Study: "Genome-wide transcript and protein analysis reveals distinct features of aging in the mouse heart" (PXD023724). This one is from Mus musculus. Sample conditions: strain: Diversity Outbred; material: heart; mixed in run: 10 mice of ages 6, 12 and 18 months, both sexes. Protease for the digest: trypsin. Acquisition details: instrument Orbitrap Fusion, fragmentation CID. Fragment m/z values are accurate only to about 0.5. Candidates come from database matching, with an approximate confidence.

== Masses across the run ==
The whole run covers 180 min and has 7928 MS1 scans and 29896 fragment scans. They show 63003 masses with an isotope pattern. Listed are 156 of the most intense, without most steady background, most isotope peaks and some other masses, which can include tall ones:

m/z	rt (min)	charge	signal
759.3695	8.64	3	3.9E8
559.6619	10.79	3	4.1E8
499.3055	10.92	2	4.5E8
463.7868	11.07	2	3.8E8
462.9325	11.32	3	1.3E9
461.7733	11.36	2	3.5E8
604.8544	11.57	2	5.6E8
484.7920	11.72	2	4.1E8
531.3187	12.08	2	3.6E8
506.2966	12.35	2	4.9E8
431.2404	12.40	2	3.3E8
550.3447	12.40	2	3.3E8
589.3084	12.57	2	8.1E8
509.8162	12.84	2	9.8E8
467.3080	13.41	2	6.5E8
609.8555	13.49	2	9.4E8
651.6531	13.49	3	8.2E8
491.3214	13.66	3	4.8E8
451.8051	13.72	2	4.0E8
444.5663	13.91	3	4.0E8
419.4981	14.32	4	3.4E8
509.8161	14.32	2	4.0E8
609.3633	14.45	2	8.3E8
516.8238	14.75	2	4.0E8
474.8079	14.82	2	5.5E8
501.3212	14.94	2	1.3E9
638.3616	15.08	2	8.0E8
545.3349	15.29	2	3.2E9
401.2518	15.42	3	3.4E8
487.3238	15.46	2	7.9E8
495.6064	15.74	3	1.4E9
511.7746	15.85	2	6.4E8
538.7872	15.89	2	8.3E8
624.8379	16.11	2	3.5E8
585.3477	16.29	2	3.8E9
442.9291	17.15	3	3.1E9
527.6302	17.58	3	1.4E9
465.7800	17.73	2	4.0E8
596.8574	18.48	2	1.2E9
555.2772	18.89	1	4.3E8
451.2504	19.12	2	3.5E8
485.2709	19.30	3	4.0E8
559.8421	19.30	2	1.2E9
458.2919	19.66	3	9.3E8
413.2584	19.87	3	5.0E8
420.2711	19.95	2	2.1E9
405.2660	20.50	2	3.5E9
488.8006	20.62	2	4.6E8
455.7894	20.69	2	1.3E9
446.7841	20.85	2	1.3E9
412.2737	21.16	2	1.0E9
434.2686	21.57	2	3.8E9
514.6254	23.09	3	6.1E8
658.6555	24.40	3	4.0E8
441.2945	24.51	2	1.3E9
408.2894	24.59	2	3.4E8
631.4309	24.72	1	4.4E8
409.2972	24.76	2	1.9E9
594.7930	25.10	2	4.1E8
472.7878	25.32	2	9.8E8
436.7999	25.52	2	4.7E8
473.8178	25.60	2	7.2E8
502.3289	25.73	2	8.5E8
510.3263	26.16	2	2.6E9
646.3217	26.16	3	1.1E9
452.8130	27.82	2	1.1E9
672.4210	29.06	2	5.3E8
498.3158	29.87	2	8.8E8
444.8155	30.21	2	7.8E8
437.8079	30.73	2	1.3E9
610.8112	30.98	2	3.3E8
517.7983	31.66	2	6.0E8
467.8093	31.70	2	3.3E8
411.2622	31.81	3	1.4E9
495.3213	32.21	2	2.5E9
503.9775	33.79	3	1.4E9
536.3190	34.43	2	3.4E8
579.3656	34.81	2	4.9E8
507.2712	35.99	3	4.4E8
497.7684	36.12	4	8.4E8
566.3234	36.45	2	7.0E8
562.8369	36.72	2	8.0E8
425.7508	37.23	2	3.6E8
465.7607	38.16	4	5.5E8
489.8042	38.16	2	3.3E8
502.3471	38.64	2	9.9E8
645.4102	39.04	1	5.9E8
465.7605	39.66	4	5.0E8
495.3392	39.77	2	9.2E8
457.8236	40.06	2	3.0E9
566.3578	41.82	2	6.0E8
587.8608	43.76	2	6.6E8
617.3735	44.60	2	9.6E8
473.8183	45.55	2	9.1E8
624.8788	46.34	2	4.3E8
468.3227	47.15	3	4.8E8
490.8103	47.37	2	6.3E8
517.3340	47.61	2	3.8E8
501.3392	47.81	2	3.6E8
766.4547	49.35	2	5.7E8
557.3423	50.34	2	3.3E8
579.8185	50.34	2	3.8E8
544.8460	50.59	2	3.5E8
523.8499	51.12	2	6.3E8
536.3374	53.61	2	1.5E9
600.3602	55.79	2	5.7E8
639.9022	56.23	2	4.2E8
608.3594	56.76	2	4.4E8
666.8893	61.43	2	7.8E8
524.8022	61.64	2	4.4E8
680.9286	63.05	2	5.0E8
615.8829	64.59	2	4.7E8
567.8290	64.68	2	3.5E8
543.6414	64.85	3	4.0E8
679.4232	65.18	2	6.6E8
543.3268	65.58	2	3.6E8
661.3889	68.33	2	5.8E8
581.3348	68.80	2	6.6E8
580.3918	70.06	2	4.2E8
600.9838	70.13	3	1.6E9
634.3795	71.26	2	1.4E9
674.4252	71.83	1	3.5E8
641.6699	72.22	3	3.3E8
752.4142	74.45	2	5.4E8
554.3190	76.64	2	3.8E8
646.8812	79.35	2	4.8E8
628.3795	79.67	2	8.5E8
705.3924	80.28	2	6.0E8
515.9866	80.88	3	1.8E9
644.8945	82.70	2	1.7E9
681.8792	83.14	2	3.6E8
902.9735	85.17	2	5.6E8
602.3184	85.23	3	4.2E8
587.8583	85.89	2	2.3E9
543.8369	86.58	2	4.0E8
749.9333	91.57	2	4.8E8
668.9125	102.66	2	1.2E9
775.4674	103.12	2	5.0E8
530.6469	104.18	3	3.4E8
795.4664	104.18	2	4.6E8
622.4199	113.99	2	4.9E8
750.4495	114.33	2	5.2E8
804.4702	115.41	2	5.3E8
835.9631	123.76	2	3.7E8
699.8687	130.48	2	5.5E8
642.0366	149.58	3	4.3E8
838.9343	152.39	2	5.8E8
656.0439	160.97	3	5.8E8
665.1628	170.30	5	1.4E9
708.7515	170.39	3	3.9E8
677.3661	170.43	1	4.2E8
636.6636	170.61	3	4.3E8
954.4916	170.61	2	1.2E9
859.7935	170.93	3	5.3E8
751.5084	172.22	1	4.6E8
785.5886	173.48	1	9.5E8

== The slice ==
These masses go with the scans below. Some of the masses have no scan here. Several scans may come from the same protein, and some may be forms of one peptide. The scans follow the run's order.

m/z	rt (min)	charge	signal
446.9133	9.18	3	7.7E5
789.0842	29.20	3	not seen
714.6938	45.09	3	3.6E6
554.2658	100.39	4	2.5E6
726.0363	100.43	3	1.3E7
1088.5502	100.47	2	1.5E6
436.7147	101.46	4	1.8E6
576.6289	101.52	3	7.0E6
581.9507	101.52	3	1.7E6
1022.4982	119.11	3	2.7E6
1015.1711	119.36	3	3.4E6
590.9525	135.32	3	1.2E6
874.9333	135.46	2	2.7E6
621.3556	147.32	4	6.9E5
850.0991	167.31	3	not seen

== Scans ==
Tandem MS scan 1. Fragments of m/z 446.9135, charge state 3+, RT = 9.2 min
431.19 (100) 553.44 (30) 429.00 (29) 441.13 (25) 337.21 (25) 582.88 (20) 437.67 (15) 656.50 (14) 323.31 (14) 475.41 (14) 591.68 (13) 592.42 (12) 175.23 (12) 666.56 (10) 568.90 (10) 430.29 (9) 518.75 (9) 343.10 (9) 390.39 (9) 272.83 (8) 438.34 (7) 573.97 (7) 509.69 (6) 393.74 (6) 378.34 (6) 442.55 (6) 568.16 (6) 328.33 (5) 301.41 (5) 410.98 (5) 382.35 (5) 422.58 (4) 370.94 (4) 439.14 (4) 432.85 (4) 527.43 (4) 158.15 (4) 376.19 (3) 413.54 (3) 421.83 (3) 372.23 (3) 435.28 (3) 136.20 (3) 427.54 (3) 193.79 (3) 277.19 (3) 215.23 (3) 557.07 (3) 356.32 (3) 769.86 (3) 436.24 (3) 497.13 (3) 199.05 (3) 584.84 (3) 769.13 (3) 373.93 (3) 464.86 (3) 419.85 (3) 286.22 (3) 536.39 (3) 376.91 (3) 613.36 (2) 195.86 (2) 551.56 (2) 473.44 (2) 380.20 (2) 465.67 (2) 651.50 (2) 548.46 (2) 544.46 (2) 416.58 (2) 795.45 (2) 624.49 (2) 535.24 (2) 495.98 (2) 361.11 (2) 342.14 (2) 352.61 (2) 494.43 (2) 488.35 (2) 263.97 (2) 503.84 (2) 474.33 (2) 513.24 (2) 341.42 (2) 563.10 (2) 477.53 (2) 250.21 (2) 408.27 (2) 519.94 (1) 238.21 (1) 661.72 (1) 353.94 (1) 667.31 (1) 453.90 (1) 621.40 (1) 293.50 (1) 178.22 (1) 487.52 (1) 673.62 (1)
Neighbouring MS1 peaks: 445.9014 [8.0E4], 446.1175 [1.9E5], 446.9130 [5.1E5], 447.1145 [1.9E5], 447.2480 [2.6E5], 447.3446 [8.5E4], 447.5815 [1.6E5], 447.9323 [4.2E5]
Candidate: (+229.16)-RASEIYSQR (very high)
Source protein: Nebulette (Nebl, B7ZCI2)
What each peak is: 175.23 [y1], 390.39 [y3], 553.44 [y4], 666.56 [y5], 544.46 [b3], 337.21 [b4^2], 475.41 [b6^2], 518.75 [b7^2], 582.88 [b8^2], 441.13 [parent-H2O^3], 136.20 [immonium Y]

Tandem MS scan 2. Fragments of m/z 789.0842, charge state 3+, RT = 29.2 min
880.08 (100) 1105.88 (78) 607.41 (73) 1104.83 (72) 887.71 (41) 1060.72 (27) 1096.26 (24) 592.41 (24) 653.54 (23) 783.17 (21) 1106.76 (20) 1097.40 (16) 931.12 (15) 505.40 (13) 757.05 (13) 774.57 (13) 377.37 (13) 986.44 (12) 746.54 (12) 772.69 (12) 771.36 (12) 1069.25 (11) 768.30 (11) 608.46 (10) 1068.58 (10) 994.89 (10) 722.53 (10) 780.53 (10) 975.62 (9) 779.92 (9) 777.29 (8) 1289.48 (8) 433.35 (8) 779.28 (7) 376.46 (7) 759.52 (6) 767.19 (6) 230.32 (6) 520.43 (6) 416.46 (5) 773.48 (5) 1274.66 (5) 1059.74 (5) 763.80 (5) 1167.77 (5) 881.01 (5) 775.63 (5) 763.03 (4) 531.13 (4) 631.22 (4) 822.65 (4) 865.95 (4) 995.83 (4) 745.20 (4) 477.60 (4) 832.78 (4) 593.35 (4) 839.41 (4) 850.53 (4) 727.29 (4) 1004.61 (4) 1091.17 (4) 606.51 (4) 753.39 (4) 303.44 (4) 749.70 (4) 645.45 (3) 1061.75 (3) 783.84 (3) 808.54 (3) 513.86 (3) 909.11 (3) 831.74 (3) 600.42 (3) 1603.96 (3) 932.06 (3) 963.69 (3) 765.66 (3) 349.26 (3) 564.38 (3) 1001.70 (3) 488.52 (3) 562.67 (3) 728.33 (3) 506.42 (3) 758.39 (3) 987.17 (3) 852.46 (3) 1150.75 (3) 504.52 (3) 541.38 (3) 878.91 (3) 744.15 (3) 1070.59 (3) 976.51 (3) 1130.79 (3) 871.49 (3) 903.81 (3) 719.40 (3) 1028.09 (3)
Candidate: (+229.16)-FQSPGTQSSRPIQDSSGK(+229.16) (very high)
Source protein: Aldehyde dehydrogenase family 16 member A1 (Aldh16a1, Q571I9)
What each peak is: 376.46 [y1], 433.35 [y2], 520.43 [y3], 607.41 [y4], 722.53 [y5], 850.53 [y6], 963.69 [y7], 1060.72 [y8], 887.71 [y15^2], 931.12 [y16^2], 377.37 [b1], 505.40 [b2], 592.41 [b3], 746.54 [b5], 975.62 [b7], 653.54 [b10^2], 822.65 [b13^2], 880.08 [b14^2], 349.26 [a1], 564.38 [a3], 783.17 [parent-H2O^3], 506.42 [b2 M+1], 593.35 [b3 M+1], 608.46 [y4 M+1], 976.51 [b7 M+1], 1061.75 [y8 M+1]

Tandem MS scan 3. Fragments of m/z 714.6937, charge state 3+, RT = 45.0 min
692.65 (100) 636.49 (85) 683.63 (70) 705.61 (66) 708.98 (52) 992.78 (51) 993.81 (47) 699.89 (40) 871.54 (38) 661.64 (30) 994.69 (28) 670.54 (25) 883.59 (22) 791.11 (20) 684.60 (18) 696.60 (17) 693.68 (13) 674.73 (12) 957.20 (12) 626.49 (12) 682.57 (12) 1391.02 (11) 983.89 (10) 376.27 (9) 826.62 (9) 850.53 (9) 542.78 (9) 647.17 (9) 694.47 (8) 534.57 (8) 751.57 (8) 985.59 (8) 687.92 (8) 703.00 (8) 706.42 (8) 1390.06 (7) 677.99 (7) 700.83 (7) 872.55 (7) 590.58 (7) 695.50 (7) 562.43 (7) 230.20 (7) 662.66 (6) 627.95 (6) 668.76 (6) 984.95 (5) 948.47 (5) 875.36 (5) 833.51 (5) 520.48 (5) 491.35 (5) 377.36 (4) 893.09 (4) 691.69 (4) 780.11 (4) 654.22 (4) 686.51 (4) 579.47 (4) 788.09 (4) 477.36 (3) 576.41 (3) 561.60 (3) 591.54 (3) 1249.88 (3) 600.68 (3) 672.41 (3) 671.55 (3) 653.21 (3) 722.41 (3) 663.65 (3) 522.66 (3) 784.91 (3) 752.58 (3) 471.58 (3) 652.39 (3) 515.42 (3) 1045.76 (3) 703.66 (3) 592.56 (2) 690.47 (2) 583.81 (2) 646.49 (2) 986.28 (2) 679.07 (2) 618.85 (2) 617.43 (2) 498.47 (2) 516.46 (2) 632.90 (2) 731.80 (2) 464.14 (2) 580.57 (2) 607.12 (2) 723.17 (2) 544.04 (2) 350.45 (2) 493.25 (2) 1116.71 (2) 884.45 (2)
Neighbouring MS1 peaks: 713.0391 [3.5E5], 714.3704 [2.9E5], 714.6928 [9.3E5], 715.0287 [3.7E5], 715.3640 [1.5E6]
Candidate: unassigned

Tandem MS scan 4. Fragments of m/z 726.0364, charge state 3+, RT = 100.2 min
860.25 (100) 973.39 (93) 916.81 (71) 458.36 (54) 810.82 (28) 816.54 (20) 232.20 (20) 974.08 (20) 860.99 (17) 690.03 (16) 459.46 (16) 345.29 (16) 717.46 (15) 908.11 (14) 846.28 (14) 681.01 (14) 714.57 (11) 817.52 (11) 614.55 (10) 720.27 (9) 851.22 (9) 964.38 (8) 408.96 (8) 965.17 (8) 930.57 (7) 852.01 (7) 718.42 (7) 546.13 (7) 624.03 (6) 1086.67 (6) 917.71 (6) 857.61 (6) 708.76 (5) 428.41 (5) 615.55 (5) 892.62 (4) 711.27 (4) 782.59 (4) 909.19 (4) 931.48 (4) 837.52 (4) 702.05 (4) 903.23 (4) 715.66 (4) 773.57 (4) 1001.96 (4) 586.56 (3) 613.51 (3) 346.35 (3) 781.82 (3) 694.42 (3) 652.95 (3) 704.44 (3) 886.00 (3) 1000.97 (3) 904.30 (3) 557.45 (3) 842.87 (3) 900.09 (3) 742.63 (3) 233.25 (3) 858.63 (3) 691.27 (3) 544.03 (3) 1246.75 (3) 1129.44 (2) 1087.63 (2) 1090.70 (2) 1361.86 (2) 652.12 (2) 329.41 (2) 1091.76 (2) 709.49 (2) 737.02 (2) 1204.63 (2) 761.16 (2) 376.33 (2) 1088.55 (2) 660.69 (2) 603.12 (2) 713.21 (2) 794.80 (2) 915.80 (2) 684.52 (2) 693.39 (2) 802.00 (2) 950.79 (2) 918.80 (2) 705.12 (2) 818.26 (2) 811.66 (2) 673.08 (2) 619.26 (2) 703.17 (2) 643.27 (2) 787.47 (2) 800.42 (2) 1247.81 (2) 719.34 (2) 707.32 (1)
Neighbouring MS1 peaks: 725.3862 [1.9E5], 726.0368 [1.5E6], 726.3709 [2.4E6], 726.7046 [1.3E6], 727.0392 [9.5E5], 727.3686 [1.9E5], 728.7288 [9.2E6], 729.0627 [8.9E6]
Candidate: (+229.16)-VVSAMVNC(+57.02)NDDQGVLLGR (very high)
Source protein: Protein-glutamine gamma-glutamyltransferase 2 (Tgm2, P21981)
What each peak is: 232.20 [y2], 345.29 [y3], 458.36 [y4], 557.45 [y5], 614.55 [y6], 742.63 [y7], 857.61 [y8], 1086.67 [y10], 544.03 [y10^2], 1246.75 [y11], 624.03 [y11^2], 681.01 [y12^2], 329.41 [b1], 428.41 [b2], 586.56 [b4], 717.46 [b5], 816.54 [b6], 930.57 [b7], 1090.70 [b8], 1204.63 [b9], 810.82 [b13^2], 860.25 [b14^2], 916.81 [b15^2], 973.39 [b16^2], 851.22 [b14-H2O^2], 720.27 [parent-H2O^3], 459.46 [y4 M+1], 615.55 [y6 M+1], 718.42 [b5 M+1], 817.52 [b6 M+1], 858.63 [y8 M+1], 931.48 [b7 M+1], 1087.63 [y10 M+1], 1247.81 [y11 M+1]

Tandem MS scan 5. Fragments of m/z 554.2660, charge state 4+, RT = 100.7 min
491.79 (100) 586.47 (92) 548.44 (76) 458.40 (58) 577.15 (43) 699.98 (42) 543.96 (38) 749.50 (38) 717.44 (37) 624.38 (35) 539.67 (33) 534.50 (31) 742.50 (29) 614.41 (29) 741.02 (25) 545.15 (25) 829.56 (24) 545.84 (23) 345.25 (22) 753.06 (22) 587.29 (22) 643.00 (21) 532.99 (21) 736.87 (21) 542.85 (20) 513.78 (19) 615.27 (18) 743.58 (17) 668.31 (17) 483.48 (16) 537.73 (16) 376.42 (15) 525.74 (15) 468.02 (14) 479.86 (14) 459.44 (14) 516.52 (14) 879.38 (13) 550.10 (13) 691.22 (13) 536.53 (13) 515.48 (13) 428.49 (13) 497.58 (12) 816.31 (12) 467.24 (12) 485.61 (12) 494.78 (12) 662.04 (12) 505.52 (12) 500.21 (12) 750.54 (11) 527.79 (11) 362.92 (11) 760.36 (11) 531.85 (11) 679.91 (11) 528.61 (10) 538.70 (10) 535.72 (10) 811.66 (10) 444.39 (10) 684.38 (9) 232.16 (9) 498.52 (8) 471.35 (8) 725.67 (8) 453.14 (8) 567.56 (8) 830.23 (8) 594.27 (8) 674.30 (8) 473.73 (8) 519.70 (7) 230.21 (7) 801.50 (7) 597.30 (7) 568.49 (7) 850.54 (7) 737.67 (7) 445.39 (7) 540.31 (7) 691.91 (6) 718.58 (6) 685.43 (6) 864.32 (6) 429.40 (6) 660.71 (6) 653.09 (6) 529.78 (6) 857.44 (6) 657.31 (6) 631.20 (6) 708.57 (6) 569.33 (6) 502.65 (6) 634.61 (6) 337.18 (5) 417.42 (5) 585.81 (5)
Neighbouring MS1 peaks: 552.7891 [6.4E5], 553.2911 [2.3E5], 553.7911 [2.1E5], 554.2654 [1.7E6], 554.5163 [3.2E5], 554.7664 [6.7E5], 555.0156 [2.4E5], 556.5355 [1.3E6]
Against scan 4, the neutral mass is about 37.95 Da heavier. Recurring here: scan 4's b4, b5, y2, y3, y4, y6, y7 and y8. Moved by the same mass, divided by the ion's charge: that scan's b13^2 to 829.56, y11^2 to 643.00, y12^2 to 699.98.
Candidate: (+229.16)-VVSAMVNC(+57.02)NDDQGVLLGR plus a calcium ion in place of two protons (+37.947 Da), site not determined (high)
Source protein: Protein-glutamine gamma-glutamyltransferase 2 (Tgm2, P21981)
What each peak is: 232.16 [y2], 345.25 [y3], 458.40 [y4], 614.41 [y6], 742.50 [y7], 857.44 [y8], 643.00 [y11^2], 699.98 [y12^2], 749.50 [y13^2], 850.54 [y15^2], 586.47 [b4], 717.44 [b5], 736.87 [b11^2], 829.56 [b13^2], 459.44 [y4 M+1], 587.29 [b4 M+1], 718.58 [b5 M+1], 743.58 [y7 M+1]

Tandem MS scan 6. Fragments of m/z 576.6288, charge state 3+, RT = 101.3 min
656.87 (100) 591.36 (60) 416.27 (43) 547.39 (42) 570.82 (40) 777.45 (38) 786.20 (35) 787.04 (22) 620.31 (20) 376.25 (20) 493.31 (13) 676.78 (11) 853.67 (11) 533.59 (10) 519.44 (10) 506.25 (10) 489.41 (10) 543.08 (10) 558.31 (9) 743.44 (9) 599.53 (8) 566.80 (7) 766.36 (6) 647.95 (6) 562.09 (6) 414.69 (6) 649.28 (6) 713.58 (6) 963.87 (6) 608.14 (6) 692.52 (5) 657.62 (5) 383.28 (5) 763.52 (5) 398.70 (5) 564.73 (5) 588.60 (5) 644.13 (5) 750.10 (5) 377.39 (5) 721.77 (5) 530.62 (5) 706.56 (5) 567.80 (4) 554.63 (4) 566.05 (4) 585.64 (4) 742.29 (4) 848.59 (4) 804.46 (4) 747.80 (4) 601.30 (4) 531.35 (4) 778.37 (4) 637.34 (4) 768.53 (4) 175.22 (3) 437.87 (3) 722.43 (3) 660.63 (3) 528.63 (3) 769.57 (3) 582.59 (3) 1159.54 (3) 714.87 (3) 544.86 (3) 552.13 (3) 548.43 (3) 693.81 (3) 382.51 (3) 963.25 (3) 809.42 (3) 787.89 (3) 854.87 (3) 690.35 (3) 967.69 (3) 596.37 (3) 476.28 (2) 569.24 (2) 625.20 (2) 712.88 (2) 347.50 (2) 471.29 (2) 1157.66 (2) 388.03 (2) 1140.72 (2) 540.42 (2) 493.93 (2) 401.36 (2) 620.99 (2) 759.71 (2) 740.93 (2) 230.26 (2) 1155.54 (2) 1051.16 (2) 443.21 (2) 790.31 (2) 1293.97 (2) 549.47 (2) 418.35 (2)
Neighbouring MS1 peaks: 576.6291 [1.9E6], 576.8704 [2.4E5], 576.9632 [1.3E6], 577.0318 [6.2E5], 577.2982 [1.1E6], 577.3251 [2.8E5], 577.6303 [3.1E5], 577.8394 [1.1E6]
Candidate: (+229.16)-GMELSSEVLDIQR plus a sodium ion in place of a proton (+21.982 Da), site not determined (high)
Source protein: Nebulette (Nebl, B7ZCI2)
What each peak is: 175.22 [y1], 416.27 [y3], 531.35 [y4], 743.44 [y6], 591.36 [y10^2], 418.35 [b2], 547.39 [b3], 493.31 [b7^2], 543.08 [b8^2], 599.53 [b9^2], 656.87 [b10^2], 777.45 [b12^2], 533.59 [b8-H2O^2], 519.44 [a3], 570.82 [parent-H2O^3], 548.43 [b3 M+1]

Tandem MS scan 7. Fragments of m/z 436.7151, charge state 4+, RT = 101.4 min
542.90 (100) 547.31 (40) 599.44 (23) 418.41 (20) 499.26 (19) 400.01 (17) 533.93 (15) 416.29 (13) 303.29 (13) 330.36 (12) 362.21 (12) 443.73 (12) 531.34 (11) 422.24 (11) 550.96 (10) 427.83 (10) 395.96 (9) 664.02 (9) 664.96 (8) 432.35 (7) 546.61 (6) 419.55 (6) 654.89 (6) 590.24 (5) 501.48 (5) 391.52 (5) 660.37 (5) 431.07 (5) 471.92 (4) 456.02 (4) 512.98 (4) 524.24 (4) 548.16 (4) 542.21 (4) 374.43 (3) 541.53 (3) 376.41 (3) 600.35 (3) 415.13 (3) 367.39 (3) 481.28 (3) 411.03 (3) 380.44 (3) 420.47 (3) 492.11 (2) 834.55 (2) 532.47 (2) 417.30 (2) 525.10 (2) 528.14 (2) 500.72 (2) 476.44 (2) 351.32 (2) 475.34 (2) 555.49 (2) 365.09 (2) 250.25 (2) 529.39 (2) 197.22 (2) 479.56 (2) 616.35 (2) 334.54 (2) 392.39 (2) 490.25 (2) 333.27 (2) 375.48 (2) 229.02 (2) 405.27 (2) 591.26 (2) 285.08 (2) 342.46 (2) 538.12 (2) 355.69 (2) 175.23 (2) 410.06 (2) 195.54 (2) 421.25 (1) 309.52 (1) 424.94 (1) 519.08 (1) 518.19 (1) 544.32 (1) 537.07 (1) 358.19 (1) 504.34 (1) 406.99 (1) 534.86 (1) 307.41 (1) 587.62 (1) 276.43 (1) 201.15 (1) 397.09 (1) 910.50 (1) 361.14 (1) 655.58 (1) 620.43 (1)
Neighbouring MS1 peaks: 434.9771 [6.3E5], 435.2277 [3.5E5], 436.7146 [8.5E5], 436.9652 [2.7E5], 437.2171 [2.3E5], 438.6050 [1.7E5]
Against scan 6, the neutral mass is about 15.97 Da heavier. Recurring here: that scan's b3, y3 and y4. Shifted by that mass, divided by the ion's charge: that scan's b8^2 to 550.96, y10^2 to 599.44.
Candidate: (+229.16)-GMELSSEVLDIQR, carrying a calcium ion in place of two protons (+37.947 Da) at an undetermined site (high)
Source protein: Nebulette (Nebl, B7ZCI2)
What each peak is: 303.29 [y2], 416.29 [y3], 531.34 [y4], 499.26 [y8^2], 542.90 [y9^2], 599.44 [y10^2], 664.02 [y11^2], 547.31 [b3], 660.37 [b4], 834.55 [b6], 550.96 [b8^2], 533.93 [y9-H2O^2], 417.30 [y3 M+1], 532.47 [y4 M+1], 548.16 [b3 M+1]

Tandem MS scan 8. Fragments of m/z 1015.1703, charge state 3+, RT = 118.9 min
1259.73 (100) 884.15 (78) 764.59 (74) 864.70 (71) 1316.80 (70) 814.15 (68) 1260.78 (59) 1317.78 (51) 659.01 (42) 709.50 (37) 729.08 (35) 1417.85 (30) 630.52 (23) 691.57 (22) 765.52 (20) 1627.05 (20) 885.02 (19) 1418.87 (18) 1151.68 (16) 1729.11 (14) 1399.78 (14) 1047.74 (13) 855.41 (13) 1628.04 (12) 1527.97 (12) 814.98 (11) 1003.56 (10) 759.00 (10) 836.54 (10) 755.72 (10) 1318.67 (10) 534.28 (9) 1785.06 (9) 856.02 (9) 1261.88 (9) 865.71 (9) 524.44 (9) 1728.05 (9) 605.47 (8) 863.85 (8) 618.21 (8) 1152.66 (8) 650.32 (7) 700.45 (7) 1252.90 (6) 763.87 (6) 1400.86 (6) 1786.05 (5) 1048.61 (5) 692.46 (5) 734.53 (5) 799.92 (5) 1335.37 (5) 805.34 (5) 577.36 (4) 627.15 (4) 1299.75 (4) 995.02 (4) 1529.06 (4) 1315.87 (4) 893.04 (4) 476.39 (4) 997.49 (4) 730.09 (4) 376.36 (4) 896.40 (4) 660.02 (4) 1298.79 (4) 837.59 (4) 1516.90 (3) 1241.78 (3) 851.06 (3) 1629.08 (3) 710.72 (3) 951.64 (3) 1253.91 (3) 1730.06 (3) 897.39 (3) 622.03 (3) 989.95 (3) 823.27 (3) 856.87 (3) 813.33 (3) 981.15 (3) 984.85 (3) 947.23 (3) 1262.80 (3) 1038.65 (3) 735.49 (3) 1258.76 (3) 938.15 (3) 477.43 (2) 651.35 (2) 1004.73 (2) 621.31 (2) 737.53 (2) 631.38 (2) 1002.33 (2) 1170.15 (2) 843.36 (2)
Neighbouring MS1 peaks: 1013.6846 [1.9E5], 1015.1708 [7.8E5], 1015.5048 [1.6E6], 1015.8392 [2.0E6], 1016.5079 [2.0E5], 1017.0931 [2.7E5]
Candidate: (+229.16)-GYEASVDSLTFGAVTGPDPSEEAGTK(+229.16) (very high)
Source protein: Protein-glutamine gamma-glutamyltransferase 2 (Tgm2, P21981)
What each peak is: 376.36 [y1], 605.47 [y4], 734.53 [y5], 524.44 [y8^2], 1259.73 [y10], 630.52 [y10^2], 1316.80 [y11], 659.01 [y11^2], 1417.85 [y12], 1516.90 [y13], 759.00 [y13^2], 823.27 [y15^2], 947.23 [y17^2], 1003.56 [y18^2], 737.53 [b5], 836.54 [b6], 951.64 [b7], 1151.68 [b9], 1252.90 [b10], 1399.78 [b11], 729.08 [b12^2], 1527.97 [b13], 764.59 [b13^2], 1627.05 [b14], 814.15 [b14^2], 1728.05 [b15], 864.70 [b15^2], 1785.06 [b16], 893.04 [b16^2], 1241.78 [y10-H2O], 1298.79 [y11-H2O], 1299.75 [y11-NH3], 938.15 [y17-H2O^2], 755.72 [b13-H2O^2], 884.15 [b16-H2O^2], 709.50 [y12^2 or a5], 1047.74 [y8 or b19^2], 735.49 [y5 M+1], 837.59 [b6 M+1], 1152.66 [b9 M+1], 1253.91 [b10 M+1], 1260.78 [y10 M+1], 1317.78 [y11 M+1], 1418.87 [y12 M+1], 1529.06 [b13 M+1], 1628.04 [b14 M+1], 1786.05 [b16 M+1]

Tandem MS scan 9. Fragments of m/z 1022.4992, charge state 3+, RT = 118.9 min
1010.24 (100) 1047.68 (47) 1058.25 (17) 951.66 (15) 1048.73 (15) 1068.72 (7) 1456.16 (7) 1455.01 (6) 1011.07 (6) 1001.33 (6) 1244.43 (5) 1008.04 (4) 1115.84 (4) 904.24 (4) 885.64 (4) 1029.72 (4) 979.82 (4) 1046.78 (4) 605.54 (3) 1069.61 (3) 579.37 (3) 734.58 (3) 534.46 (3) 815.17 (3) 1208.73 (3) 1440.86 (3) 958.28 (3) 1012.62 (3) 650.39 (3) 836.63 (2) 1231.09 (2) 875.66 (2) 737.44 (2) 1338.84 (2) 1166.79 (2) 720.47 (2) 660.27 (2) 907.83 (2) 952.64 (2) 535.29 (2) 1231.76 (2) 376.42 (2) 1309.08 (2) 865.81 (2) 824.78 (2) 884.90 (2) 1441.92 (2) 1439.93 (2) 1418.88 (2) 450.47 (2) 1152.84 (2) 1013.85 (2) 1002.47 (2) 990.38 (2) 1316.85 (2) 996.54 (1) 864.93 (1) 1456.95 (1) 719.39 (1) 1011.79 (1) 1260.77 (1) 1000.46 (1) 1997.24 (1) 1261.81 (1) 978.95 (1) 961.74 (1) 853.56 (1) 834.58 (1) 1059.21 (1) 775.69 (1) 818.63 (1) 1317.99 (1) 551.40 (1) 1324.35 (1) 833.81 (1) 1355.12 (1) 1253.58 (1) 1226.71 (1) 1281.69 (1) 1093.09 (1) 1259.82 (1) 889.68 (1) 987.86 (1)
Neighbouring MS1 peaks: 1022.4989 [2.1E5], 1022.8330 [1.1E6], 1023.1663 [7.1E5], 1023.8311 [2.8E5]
Candidate: no peptide assigned

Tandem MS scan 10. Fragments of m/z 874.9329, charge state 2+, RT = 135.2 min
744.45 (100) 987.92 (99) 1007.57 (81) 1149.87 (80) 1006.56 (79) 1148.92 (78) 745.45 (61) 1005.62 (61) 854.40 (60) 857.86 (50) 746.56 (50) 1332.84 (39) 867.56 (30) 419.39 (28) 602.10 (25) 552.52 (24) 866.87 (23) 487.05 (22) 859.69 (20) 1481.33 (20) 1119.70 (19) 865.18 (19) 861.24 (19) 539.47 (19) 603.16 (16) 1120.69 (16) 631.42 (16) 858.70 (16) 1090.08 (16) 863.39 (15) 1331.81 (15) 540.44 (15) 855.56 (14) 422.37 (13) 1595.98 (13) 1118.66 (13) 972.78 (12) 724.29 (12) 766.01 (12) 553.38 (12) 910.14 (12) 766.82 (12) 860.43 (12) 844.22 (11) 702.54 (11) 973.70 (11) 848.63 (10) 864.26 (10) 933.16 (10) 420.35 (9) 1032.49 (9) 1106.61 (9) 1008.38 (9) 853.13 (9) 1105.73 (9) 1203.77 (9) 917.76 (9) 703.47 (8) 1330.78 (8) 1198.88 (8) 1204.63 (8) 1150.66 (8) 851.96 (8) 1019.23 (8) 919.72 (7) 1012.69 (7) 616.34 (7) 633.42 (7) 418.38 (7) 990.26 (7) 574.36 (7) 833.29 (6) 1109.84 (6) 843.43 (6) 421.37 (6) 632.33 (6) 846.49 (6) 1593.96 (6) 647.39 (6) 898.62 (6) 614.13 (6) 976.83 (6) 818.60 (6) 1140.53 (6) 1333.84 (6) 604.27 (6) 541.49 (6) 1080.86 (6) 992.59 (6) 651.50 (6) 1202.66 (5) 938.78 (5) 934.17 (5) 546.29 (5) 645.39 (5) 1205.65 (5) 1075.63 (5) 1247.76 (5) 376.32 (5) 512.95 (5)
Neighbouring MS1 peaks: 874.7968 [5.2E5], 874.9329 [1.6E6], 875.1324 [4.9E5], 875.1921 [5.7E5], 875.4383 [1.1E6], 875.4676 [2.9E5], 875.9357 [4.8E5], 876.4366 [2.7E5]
Candidate: (+229.16)-GMQVNMDIPDMLR (very high)
Source protein: Nebulette (Nebl, B7ZCI2)
What each peak is: 419.39 [y3], 631.42 [y5], 744.45 [y6], 859.69 [y7], 1203.77 [y10], 1331.81 [y11], 418.38 [b2], 546.29 [b3], 645.39 [b4], 1005.62 [b7], 1118.66 [b8], 1330.78 [b10], 866.87 [parent-NH3^2], 420.35 [y3 M+1], 632.33 [y5 M+1], 745.45 [y6 M+1], 1204.63 [y10 M+1]

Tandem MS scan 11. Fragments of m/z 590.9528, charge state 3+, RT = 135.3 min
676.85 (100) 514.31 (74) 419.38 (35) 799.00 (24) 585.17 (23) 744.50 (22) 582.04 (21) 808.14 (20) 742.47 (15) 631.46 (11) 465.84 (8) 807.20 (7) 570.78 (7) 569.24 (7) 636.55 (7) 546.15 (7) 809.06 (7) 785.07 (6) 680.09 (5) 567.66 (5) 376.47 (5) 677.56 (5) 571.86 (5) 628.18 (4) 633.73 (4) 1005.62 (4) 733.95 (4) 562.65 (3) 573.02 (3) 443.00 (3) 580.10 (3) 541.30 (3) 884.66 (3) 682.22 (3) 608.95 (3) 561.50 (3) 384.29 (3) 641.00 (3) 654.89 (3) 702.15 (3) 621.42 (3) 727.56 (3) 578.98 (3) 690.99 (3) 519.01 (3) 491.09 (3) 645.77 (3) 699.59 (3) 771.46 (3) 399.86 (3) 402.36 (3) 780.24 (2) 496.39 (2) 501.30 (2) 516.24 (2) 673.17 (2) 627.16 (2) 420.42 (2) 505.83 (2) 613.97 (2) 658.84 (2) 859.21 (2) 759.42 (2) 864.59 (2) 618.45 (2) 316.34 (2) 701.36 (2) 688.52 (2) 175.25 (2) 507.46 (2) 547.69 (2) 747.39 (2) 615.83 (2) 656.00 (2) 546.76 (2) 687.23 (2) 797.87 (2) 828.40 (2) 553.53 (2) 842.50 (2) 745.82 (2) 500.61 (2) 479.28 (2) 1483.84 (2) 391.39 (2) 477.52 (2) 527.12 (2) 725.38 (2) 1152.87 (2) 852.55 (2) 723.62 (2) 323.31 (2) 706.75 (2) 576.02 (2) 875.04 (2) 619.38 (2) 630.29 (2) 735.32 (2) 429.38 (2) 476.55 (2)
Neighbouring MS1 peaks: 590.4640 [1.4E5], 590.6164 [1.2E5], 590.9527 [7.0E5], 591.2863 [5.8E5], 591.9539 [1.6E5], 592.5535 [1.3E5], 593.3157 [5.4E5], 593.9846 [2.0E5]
Relative to scan 10, this peptide measures about 21.99 Da heavier. The peaks in common include that scan's y3, y5 and y6.
Candidate: (+229.16)-GMQVNMDIPDMLR, carrying a sodium ion in place of a proton (+21.982 Da) at an undetermined site (high)
Source protein: Nebulette (Nebl, B7ZCI2)
What each peak is: 175.25 [y1], 419.38 [y3], 631.46 [y5], 744.50 [y6], 759.42 [b5], 514.31 [b7^2], 676.85 [b10^2], 799.00 [b12^2], 402.36 [y3-NH3], 742.47 [b11^2 or b5-NH3], 585.17 [parent-H2O^3], 420.42 [y3 M+1]

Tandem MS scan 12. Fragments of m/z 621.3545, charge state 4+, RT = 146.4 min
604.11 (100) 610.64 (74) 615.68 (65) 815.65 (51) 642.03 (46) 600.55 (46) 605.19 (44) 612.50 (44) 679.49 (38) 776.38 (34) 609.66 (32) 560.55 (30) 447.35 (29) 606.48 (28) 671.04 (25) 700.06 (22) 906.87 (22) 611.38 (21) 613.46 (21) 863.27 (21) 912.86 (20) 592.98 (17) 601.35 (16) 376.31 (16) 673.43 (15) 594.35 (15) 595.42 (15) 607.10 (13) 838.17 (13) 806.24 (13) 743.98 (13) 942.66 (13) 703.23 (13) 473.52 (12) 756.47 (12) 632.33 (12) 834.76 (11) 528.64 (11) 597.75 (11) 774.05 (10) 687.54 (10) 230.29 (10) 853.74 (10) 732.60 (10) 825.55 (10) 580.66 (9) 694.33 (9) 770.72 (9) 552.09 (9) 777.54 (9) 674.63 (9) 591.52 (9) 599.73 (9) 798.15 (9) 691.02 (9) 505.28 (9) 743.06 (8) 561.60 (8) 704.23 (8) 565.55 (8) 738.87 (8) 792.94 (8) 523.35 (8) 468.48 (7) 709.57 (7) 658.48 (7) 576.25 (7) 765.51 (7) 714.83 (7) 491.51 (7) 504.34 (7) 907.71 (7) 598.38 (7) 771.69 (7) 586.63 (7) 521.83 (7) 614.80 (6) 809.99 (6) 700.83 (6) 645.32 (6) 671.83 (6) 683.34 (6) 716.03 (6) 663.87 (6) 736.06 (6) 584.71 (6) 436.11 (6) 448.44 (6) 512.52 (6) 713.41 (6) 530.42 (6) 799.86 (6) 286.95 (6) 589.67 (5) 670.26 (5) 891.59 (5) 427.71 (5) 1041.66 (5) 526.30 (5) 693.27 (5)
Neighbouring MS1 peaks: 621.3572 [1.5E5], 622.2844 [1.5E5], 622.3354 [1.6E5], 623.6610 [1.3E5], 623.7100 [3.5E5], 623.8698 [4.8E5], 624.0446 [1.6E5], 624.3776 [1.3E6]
Candidate: (+229.16)-GVTIASGGVLPNIHPELLAK(+229.16) + a calcium ion in place of two protons (+37.947 Da) (site open) (high)
Source protein: Core histone macro-H2A.1 (Macroh2a1, Q9QZQ8)
What each peak is: 376.31 [y1], 447.35 [y2], 560.55 [y3], 673.43 [y4], 756.47 [y11^2], 806.24 [y12^2], 834.76 [y13^2], 863.27 [y14^2], 906.87 [y15^2], 600.55 [b4], 815.65 [b7], 591.52 [b11^2], 700.06 [y10^2 or y18^3], 448.44 [y2 M+1], 561.60 [y3 M+1], 601.35 [b4 M+1]

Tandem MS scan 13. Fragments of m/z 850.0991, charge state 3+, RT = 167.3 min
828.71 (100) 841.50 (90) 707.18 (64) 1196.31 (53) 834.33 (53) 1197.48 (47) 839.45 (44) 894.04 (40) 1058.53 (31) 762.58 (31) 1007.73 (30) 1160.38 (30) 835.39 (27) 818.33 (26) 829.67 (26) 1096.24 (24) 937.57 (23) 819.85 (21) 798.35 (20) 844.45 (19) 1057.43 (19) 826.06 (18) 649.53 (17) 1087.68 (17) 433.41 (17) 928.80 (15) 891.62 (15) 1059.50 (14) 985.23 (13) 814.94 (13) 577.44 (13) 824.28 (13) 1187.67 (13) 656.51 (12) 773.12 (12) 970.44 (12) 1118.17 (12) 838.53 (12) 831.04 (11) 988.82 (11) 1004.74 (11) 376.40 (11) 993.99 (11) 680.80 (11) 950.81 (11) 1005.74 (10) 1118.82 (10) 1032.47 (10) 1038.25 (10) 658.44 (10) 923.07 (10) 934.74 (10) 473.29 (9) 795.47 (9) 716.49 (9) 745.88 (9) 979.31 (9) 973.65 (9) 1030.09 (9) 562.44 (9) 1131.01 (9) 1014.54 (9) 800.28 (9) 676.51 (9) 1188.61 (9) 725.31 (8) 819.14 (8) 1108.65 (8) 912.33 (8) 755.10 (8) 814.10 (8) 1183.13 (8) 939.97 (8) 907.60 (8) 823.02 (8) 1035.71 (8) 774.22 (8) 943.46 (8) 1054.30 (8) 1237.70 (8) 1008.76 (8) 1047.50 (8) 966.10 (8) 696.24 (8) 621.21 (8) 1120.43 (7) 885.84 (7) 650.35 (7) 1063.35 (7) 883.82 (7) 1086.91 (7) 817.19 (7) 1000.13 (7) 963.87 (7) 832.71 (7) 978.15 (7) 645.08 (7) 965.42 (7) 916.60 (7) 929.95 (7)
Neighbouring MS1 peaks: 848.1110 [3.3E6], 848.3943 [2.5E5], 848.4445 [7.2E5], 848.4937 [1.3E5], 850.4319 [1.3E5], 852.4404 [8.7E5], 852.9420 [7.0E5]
Candidate: (+229.16)-GAGAYIC(+57.02)GEETALIESIEGK(+229.16) + a sodium ion in place of a proton (+21.982 Da) (site open) (high)
Source protein: NADH dehydrogenase [ubiquinone] flavoprotein 1, mitochondrial (Ndufv1, Q91YT0)
What each peak is: 376.40 [y1], 433.41 [y2], 562.44 [y3], 891.62 [y6], 1004.74 [y7], 814.10 [y13^2], 950.81 [y15^2], 1096.24 [y18^2], 649.53 [b5], 716.49 [b12^2], 773.12 [b13^2], 937.57 [b16^2], 1058.53 [b18^2], 762.58 [y5 or b6], 894.04 [y14^2 or b15^2], 844.45 [parent-H2O^3], 650.35 [b5 M+1]

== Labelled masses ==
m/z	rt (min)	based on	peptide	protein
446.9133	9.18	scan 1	(+229.16)-RASEIYSQR	Nebl
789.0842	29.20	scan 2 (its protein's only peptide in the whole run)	(+229.16)-FQSPGTQSSRPIQDSSGK(+229.16)	Aldh16a1 (rests on one peptide)
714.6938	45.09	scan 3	unlabelled	-
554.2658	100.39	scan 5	(+229.16)-VVSAMVNC(+57.02)NDDQGVLLGR, carrying a calcium ion in place of two protons (+37.947 Da) at an undetermined site	Tgm2
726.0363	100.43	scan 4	(+229.16)-VVSAMVNC(+57.02)NDDQGVLLGR	Tgm2
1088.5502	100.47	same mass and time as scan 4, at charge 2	(+229.16)-VVSAMVNC(+57.02)NDDQGVLLGR	Tgm2
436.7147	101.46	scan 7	(+229.16)-GMELSSEVLDIQR with a calcium ion in place of two protons (+37.947 Da); the site is not settled	Nebl
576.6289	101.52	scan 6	(+229.16)-GMELSSEVLDIQR with a sodium ion in place of a proton (+21.982 Da) (unlocalised)	Nebl
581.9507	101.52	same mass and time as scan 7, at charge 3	(+229.16)-GMELSSEVLDIQR with a calcium ion in place of two protons (+37.947 Da) (unlocalised)	Nebl
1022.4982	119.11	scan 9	unlabelled	-
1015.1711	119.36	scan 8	(+229.16)-GYEASVDSLTFGAVTGPDPSEEAGTK(+229.16)	Tgm2
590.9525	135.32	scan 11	(+229.16)-GMQVNMDIPDMLR with a sodium ion in place of a proton (+21.982 Da); the site is not settled	Nebl
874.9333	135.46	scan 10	(+229.16)-GMQVNMDIPDMLR	Nebl
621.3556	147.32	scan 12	(+229.16)-GVTIASGGVLPNIHPELLAK(+229.16), carrying a calcium ion in place of two protons (+37.947 Da) at an undetermined site	Macroh2a1
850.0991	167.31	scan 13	(+229.16)-GAGAYIC(+57.02)GEETALIESIEGK(+229.16) + a sodium ion in place of a proton (+21.982 Da) (site open)	Ndufv1

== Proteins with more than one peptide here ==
- Scans 1, 6, 7, 10 and 11: 3 peptides of Nebulette (Nebl, B7ZCI2). These scans cover residues 424-436, 535-547 and 550-558 of its 1014 residues.
- Scans 4, 5 and 8: 2 peptides of Protein-glutamine gamma-glutamyltransferase 2 (Tgm2, P21981). These scans cover residues 49-74 and 223-240 of its 686 residues.